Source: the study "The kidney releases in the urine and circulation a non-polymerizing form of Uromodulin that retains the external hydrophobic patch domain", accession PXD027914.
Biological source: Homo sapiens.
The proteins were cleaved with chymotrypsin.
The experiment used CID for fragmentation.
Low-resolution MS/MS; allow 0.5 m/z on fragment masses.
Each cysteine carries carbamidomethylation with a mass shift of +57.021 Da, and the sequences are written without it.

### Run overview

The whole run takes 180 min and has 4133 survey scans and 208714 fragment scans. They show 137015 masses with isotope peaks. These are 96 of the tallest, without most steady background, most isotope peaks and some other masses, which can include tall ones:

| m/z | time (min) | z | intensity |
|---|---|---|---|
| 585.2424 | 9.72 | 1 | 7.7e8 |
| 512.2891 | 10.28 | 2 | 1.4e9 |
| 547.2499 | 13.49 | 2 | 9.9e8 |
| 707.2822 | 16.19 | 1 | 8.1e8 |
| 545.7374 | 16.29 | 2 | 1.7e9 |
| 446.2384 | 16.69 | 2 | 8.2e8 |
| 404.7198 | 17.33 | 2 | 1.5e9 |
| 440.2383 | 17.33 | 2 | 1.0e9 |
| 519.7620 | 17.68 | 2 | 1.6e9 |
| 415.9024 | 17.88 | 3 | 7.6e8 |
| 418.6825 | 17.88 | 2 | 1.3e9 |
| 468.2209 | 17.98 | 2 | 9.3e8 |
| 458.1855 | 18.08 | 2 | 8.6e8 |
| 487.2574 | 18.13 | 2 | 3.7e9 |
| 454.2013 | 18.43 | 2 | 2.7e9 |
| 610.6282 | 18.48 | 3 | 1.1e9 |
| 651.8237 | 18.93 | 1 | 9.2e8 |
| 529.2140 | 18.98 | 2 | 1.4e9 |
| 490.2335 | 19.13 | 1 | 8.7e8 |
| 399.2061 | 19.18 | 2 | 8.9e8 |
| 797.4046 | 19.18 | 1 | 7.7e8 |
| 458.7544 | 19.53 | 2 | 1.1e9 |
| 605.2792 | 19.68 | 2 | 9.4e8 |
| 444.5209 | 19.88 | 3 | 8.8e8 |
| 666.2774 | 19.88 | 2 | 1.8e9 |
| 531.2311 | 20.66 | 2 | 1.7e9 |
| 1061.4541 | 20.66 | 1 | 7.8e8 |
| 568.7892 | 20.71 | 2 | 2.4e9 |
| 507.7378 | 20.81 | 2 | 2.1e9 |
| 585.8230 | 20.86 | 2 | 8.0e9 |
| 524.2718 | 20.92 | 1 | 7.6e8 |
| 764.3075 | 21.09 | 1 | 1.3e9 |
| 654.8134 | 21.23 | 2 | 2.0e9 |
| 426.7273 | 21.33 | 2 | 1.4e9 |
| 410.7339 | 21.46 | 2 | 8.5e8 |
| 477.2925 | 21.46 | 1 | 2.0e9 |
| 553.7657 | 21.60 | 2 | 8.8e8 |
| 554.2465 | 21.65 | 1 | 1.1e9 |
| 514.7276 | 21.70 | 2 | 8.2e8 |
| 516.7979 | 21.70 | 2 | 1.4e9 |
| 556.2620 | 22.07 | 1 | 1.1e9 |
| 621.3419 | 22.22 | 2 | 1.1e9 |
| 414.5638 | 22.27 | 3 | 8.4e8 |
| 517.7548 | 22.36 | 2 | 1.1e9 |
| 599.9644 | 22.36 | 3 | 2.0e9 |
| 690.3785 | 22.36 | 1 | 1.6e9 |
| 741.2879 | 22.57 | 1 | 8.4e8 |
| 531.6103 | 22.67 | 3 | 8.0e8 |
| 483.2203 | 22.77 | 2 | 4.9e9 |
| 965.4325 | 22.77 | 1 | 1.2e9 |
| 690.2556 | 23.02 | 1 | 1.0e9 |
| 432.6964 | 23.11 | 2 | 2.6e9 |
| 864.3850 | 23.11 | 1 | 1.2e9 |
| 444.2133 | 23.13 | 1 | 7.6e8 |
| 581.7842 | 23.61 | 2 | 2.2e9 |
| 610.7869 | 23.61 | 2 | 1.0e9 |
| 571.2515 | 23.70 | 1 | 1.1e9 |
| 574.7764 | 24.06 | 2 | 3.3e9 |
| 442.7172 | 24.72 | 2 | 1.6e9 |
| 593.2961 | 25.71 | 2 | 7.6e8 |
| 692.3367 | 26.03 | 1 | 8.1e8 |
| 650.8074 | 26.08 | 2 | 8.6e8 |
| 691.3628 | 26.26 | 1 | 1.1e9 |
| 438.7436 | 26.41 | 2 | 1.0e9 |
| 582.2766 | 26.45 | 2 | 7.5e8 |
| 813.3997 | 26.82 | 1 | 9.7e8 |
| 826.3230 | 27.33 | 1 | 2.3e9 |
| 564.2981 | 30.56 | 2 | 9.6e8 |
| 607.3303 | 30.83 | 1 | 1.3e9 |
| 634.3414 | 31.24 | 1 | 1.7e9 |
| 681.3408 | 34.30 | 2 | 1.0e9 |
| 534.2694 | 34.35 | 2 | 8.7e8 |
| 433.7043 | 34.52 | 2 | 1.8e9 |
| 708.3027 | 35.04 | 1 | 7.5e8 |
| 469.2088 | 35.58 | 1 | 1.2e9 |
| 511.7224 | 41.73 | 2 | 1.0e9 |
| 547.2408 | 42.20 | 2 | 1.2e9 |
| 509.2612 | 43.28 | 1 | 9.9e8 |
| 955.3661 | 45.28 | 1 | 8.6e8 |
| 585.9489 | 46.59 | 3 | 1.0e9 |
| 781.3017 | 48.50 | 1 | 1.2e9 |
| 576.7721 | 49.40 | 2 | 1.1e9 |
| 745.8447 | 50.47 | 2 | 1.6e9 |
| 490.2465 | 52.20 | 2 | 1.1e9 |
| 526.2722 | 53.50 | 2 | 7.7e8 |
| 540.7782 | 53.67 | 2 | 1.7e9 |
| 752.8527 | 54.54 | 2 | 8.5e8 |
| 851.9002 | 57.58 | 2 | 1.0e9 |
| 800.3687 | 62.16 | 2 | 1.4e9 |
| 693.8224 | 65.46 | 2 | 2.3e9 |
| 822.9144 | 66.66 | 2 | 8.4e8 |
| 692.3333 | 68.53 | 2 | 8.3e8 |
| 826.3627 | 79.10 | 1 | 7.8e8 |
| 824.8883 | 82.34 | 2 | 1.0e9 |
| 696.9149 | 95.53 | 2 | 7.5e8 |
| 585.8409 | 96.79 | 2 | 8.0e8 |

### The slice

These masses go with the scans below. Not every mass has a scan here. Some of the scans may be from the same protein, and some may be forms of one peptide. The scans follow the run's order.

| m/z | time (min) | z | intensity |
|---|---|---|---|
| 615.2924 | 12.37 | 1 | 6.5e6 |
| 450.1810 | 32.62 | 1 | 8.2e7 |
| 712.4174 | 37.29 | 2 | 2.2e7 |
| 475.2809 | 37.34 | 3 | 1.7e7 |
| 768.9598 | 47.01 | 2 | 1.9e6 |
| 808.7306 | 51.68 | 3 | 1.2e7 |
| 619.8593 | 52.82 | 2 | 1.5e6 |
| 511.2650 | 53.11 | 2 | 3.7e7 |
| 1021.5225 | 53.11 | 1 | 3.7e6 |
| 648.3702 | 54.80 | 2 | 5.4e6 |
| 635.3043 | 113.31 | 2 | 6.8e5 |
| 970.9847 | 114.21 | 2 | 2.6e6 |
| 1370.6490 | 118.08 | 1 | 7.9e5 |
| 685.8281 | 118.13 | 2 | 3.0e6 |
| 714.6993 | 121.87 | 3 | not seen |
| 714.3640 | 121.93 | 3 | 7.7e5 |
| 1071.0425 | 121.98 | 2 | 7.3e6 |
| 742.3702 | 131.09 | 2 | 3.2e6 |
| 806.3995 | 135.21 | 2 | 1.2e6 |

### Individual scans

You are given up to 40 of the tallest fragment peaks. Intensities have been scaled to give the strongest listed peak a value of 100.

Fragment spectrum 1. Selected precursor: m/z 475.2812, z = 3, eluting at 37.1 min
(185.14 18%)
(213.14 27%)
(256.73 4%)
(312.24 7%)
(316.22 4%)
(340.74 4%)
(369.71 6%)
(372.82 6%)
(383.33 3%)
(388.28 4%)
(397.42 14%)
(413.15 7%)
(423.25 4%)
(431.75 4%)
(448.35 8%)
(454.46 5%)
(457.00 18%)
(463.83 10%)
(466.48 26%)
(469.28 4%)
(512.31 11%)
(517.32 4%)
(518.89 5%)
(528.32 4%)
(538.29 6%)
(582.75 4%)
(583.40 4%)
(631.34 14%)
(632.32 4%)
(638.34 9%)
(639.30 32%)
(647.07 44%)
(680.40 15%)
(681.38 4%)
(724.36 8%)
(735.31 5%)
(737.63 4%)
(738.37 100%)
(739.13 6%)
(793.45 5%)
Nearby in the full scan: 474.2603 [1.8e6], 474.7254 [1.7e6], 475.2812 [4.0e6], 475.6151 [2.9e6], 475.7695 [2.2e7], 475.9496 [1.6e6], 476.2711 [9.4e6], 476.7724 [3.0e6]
Ion assignments: y3 at 388.28, y4 at 517.32, y5 at 631.34, y5++ at 316.22, y6++ at 372.82, y8++ at 457.00, b4 at 413.15, b5 at 512.31, b5++ at 256.73, b7 at 680.40, b7++ at 340.74, b8 at 793.45, b8++ at 397.42, b9++ at 454.46, b10++ at 518.89, b11++ at 582.75, b12++ at 647.07, y12-H2O++ at 639.30, b12-NH3++ or b12-H2O++ at 638.34, y5 isotope at 632.32, b7 isotope at 681.38
Hits:
1. KGQVVPALNEKQL, probability 0.99
Protein: Carboxypeptidase N subunit 2 (CPN2, P22792)

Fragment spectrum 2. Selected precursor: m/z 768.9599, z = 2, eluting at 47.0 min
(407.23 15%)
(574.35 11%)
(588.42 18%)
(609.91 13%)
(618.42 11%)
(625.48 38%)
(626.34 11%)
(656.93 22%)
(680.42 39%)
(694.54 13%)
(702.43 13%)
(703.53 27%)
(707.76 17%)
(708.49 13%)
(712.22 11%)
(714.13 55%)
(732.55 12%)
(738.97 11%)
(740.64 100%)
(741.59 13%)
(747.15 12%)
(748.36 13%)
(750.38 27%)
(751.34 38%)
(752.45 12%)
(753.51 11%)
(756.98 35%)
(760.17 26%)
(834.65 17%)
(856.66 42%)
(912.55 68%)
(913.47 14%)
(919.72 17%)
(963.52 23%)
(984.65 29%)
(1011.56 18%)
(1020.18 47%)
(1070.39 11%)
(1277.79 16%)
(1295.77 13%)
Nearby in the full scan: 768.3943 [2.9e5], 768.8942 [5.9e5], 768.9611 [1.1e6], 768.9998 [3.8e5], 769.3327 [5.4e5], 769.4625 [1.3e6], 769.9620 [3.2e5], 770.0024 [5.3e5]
Ion assignments: y8 at 912.55, y9 at 1011.56, y12 at 1295.77, b6 at 625.48, b12 at 1277.79, a7 or b13-H2O++ at 694.54, b13++ or y13-H2O++ at 703.53, p-H2O++ at 760.17, b6 isotope at 626.34, y8 isotope at 913.47
Hits:
1. LKGQVVPALNEKQL, probability 0.99
Protein: Carboxypeptidase N subunit 2 (CPN2, P22792)

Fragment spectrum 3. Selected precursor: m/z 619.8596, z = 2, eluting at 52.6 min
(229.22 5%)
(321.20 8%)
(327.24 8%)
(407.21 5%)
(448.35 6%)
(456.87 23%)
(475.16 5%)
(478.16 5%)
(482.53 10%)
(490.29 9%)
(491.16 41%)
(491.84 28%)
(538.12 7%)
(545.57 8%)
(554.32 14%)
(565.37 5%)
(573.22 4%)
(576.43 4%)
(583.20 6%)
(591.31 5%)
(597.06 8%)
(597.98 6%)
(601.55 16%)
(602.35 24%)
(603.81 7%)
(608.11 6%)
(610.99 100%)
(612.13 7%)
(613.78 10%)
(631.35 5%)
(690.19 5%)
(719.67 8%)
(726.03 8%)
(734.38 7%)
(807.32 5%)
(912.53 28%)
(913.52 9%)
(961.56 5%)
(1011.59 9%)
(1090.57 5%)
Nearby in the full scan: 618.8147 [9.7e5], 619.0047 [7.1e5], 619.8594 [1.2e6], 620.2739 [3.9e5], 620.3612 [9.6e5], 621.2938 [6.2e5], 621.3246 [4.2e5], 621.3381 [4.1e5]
Compared with scan 1, this peptide measures about 185.12 Da lighter. Recurring here: that scan's y5 and y8++. Moved by the same mass, divided by the ion's charge: that scan's b5 to 327.24 (b3 here), b11++ to 490.29 (b9++ here), b12++ to 554.32 (b10++ here).
Ion assignments: y5 at 631.35, y8 at 912.53, y8++ at 456.87, y9 at 1011.59, b3 at 327.24, b9++ at 490.29, b10++ at 554.32, b4-NH3 at 407.21, b5-NH3 at 478.16, b6-NH3 at 591.31, b9-H2O at 961.56, b10-NH3 at 1090.57, p-H2O++ at 610.99, y8 isotope at 913.52
Hits:
1. QVVPALNEKQL, probability 0.99
Protein: Carboxypeptidase N subunit 2 (CPN2, P22792)

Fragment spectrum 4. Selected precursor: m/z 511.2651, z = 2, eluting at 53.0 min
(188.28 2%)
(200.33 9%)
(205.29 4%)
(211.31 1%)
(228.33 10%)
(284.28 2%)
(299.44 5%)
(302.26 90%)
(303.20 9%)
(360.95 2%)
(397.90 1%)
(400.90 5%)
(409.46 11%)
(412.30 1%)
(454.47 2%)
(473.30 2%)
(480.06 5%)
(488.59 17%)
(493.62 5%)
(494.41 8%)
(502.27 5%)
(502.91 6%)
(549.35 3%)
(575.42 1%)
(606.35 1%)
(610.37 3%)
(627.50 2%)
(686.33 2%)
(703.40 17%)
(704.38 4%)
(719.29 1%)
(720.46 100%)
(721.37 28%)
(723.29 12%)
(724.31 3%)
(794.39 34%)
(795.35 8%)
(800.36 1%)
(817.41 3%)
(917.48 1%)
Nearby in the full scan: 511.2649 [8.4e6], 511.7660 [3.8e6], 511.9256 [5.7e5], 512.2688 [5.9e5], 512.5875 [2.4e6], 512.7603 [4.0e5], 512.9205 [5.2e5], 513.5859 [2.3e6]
Ion assignments: y1 at 205.29, y2 at 302.26, y5 at 610.37, y6 at 723.29, y7 at 794.39, y8++ at 454.47, b2 at 228.33, b3 at 299.44, b4 at 412.30, b5 at 549.35, b7 at 720.46, b8 at 817.41, b8++ at 409.46, y2-H2O at 284.28, b7-NH3 at 703.40, a2 at 200.33, p-H2O++ at 502.27, b7-NH3 isotope at 704.38, b7 isotope at 721.37, y6 isotope at 724.31, y7 isotope at 795.35
Hits:
1. NLALHGNPW, probability 0.99
Protein: Carboxypeptidase N subunit 2 (CPN2, P22792)

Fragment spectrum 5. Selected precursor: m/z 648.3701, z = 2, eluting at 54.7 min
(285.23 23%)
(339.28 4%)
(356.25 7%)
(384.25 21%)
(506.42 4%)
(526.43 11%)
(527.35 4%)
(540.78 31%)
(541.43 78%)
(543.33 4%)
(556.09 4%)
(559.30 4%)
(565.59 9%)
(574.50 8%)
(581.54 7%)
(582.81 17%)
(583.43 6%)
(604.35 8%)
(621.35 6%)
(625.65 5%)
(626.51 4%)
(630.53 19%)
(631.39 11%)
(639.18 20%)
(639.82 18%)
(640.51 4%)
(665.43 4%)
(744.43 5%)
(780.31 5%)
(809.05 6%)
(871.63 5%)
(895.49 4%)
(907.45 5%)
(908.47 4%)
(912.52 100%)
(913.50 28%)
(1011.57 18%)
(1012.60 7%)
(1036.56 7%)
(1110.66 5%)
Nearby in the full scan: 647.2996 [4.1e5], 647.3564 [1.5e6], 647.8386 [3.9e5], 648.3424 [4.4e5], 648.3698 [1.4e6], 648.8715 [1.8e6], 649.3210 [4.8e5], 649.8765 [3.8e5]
Relative to scan 3, the neutral mass is about 57.02 Da heavier. The peaks in common include that scan's y5, y8 and y9. Moved by the same mass, divided by the ion's charge: that scan's b3 to 384.25 (b4 here), b10++ to 582.81 (b11++ here).
Ion assignments: y5 at 631.39, y6 at 744.43, y8 at 912.52, y9 at 1011.57, y9++ at 506.42, y10 at 1110.66, b3 at 285.23, b4 at 384.25, b7 at 665.43, b9 at 908.47, b10 at 1036.56, b11++ at 582.81, y8-NH3 at 895.49, a4 at 356.25, p-H2O++ at 639.18, y8 isotope at 913.50, y9 isotope at 1012.60
Hits:
1. GQVVPALNEKQL, probability 0.99
Protein: Carboxypeptidase N subunit 2 (CPN2, P22792)

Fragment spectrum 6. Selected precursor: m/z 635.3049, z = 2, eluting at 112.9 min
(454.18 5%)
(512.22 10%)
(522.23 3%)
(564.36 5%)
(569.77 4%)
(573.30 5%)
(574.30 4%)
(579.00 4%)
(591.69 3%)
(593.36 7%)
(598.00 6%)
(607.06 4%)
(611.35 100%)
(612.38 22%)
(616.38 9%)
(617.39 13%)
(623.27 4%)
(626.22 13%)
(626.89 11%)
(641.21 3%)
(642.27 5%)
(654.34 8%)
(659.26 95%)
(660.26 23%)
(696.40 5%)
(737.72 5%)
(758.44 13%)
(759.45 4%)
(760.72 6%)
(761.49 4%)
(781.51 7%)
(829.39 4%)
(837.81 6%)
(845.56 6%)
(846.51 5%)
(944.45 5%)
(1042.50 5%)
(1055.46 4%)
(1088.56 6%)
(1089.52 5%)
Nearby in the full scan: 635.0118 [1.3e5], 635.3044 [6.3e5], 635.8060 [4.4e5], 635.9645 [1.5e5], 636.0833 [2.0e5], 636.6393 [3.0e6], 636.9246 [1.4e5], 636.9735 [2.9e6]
Ion assignments: y4 at 512.22, y5 at 659.26, y7 at 829.39, y9 at 1055.46, b6 at 611.35, b7 at 758.44, b10 at 1088.56, y5-H2O at 641.21, y5-NH3 at 642.27, b6-H2O at 593.36, p-H2O++ at 626.22, b6 isotope at 612.38, y5 isotope at 660.26, b7 isotope at 759.45, b10 isotope at 1089.52
Hits:
1. TLPEGIFDTNY, probability 0.99
Protein: Carboxypeptidase N subunit 2 (CPN2, P22792)

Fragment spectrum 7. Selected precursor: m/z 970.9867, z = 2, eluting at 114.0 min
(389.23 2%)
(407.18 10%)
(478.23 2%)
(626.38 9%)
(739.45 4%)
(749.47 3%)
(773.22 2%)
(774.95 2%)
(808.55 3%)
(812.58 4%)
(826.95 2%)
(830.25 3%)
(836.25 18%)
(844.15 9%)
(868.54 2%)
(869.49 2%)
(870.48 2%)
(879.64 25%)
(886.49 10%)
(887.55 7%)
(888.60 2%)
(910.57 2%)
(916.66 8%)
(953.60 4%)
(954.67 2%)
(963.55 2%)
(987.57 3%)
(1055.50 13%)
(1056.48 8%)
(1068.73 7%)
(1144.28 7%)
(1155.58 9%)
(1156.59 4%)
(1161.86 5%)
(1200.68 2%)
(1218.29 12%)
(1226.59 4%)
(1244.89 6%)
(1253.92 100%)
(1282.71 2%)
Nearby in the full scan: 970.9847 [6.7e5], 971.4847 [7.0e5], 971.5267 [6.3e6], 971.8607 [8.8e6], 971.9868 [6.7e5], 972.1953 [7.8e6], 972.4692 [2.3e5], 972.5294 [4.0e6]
Ion assignments: y9 at 1055.50, b8 at 886.49, b12 at 1282.71, b8-H2O at 868.54, b8 isotope at 887.55, y9 isotope at 1056.48
Hits:
1. SKNQLTTLPEGIFDTNY, probability 0.60
Protein: Carboxypeptidase N subunit 2 (CPN2, P22792), if the peptide is right

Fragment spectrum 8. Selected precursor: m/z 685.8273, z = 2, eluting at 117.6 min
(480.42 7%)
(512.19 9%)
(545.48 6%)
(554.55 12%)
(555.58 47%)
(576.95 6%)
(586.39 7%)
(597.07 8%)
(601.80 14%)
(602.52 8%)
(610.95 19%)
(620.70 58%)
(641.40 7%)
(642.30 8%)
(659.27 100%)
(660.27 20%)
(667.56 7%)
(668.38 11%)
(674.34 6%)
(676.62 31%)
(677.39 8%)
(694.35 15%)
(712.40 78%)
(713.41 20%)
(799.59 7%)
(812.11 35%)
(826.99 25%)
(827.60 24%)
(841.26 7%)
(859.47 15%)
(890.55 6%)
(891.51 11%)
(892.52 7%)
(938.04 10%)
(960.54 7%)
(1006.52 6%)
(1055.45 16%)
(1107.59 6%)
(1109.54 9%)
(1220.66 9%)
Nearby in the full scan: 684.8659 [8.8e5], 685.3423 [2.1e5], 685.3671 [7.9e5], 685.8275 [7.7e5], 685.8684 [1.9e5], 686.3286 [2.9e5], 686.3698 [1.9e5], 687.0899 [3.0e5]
Against scan 6, this peptide measures about 101.04 Da heavier. The peaks in common include that scan's y4, y5 and y9. Moved by the same mass: that scan's b6 to 712.40 (b7 here), b7 to 859.47 (b8 here).
Ion assignments: y4 at 512.19, y5 at 659.27, y9 at 1055.45, b7 at 712.40, b8 at 859.47, y5-H2O at 641.40, y5-NH3 at 642.30, b7-H2O at 694.35, p-H2O++ at 676.62, y5 isotope at 660.27, b7 isotope at 713.41
Hits:
1. TTLPEGIFDTNY, probability 0.90
Protein: Carboxypeptidase N subunit 2 (CPN2, P22792)

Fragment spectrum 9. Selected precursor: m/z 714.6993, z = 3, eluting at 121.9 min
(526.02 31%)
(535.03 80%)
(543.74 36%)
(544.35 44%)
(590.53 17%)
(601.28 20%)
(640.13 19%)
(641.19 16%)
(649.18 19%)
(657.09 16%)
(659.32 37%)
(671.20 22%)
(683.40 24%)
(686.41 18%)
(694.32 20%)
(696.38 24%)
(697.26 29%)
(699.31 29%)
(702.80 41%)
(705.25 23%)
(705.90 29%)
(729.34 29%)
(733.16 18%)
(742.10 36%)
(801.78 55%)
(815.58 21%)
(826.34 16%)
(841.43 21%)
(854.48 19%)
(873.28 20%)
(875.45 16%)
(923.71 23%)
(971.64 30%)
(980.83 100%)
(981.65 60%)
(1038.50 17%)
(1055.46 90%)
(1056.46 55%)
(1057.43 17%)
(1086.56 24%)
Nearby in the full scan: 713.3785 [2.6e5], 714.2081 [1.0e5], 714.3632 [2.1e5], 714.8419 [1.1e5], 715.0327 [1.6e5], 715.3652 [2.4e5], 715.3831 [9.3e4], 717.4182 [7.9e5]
Ion assignments: y5 at 659.32, y9 at 1055.46, b10 at 1086.56, b10++ at 543.74, b12++ at 657.09, b14++ at 742.10, b15++ at 815.58, b16++ at 873.28, b17++ at 923.71, b18++ at 980.83, b8-H2O at 854.48, b10-H2O++ at 535.03, y9 isotope at 1056.46
Hits:
1. SLSKNQLTTLPEGIFDTNY picked at isotope +1, probability 0.90
Protein: Carboxypeptidase N subunit 2 (CPN2, P22792)

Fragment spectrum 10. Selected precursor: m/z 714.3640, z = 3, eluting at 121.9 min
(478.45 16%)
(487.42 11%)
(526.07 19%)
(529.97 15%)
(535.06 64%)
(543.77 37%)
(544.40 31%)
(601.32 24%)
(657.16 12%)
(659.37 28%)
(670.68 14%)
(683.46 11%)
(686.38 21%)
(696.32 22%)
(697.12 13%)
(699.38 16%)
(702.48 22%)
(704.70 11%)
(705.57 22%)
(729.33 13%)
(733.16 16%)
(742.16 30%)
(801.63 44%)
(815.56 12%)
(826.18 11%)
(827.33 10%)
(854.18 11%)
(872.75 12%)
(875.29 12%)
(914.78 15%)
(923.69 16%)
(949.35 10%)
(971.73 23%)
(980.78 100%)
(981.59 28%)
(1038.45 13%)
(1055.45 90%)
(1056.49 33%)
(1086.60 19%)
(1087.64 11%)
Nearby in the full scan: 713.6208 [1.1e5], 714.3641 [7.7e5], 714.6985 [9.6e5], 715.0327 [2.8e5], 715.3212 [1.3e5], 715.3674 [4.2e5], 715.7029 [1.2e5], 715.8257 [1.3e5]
Ion assignments: y5 at 659.37, y9 at 1055.45, b9++ at 487.42, b10 at 1086.60, b10++ at 543.77, b12++ at 657.16, b14++ at 742.16, b15++ at 815.56, b17++ at 923.69, b18++ at 980.78, b9-H2O++ at 478.45, b10-H2O++ at 535.06, y9 isotope at 1056.49, b10 isotope at 1087.64
Hits:
1. SLSKNQLTTLPEGIFDTNY, probability 0.99
Protein: Carboxypeptidase N subunit 2 (CPN2, P22792)

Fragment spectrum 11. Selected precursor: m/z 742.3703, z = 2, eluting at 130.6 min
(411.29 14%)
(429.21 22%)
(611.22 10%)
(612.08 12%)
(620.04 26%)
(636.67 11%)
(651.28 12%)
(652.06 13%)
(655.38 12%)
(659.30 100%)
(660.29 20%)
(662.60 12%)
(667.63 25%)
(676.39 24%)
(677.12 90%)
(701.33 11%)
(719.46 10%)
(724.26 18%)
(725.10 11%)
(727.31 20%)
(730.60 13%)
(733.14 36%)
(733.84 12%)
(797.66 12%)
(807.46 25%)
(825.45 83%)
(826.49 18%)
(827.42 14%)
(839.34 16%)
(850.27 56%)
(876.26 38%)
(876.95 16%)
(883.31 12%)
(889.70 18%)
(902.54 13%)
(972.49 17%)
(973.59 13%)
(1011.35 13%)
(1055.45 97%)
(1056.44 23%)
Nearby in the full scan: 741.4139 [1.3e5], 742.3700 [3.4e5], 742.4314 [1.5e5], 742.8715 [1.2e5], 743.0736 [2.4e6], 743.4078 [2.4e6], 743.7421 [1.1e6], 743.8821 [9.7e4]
Against scan 8, the neutral mass is about 113.09 Da heavier. The peaks in common include that scan's y5 and y9. Shifted by that mass: scan 8's b7 to 825.45 (b8 here), b8 to 972.49 (b9 here).
Ion assignments: y5 at 659.30, y9 at 1055.45, b4 at 429.21, b6 at 655.38, b8 at 825.45, b9 at 972.49, b4-H2O at 411.29, b8-H2O at 807.46, p-H2O++ at 733.14, y5 isotope at 660.29, b8 isotope at 826.49, b9 isotope at 973.59, y9 isotope at 1056.44
Hits:
1. LTTLPEGIFDTNY, probability 0.90
Protein: Carboxypeptidase N subunit 2 (CPN2, P22792)

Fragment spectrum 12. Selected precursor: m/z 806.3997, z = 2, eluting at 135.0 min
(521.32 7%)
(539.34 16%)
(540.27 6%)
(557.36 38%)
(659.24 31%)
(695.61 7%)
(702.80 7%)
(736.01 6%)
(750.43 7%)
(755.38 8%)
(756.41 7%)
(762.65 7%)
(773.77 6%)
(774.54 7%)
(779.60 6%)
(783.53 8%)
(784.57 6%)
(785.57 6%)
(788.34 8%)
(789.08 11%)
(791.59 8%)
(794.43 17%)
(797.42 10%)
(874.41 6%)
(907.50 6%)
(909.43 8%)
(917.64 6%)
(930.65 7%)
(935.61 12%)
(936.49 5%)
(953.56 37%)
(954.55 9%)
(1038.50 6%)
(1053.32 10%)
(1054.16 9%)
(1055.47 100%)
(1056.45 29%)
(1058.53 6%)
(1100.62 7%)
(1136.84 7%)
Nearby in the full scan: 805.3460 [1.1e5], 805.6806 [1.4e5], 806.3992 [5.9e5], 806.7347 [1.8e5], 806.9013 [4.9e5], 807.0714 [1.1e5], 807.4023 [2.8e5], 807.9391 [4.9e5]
Relative to scan 11, this peptide measures about 128.06 Da heavier. Shared peaks include that scan's y5 and y9. Moved by the same mass: scan 11's b4 to 557.36 (b5 here), b6 to 783.53 (b7 here), b8 to 953.56 (b9 here), b9 to 1100.62 (b10 here).
Ion assignments: y5 at 659.24, y9 at 1055.47, b5 at 557.36, b7 at 783.53, b9 at 953.56, b10 at 1100.62, y6-NH3 at 755.38, y9-NH3 at 1038.50, b5-H2O at 539.34, b9-H2O at 935.61, p-H2O++ at 797.42, b9 isotope at 954.55, y9 isotope at 1056.45
Hits:
1. QLTTLPEGIFDTNY, probability 0.90
Protein: Carboxypeptidase N subunit 2 (CPN2, P22792)

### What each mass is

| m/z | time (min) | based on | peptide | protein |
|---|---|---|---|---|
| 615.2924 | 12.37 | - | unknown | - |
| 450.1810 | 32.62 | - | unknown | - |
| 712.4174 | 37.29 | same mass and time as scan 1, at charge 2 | KGQVVPALNEKQL | CPN2 |
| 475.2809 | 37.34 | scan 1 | KGQVVPALNEKQL | CPN2 |
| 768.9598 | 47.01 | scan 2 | LKGQVVPALNEKQL | CPN2 |
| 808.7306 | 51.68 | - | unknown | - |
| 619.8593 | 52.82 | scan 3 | QVVPALNEKQL | CPN2 |
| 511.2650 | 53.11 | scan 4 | NLALHGNPW | CPN2 |
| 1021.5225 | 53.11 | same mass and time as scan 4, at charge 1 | NLALHGNPW | CPN2 |
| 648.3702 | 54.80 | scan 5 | GQVVPALNEKQL | CPN2 |
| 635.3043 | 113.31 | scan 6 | TLPEGIFDTNY | CPN2 |
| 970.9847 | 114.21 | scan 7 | SKNQLTTLPEGIFDTNY (uncertain) | CPN2, if the peptide is right |
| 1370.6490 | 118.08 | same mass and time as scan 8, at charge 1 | TTLPEGIFDTNY | CPN2 |
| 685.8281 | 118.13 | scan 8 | TTLPEGIFDTNY | CPN2 |
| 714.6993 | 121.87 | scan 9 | SLSKNQLTTLPEGIFDTNY picked at isotope +1 | CPN2 |
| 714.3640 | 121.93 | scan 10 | SLSKNQLTTLPEGIFDTNY | CPN2 |
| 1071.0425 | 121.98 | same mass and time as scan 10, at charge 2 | SLSKNQLTTLPEGIFDTNY | CPN2 |
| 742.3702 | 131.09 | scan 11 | LTTLPEGIFDTNY | CPN2 |
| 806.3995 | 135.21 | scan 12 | QLTTLPEGIFDTNY | CPN2 |

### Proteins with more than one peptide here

- Scans 1, 2, 3, 4, 5, 6, 8, 9, 10, 11 and 12: 10 peptides of Carboxypeptidase N subunit 2 (CPN2, P22792). These scans cover residues 367-385, 389-397 and 430-443 of its 545 residues. Scan 7 may belong here too.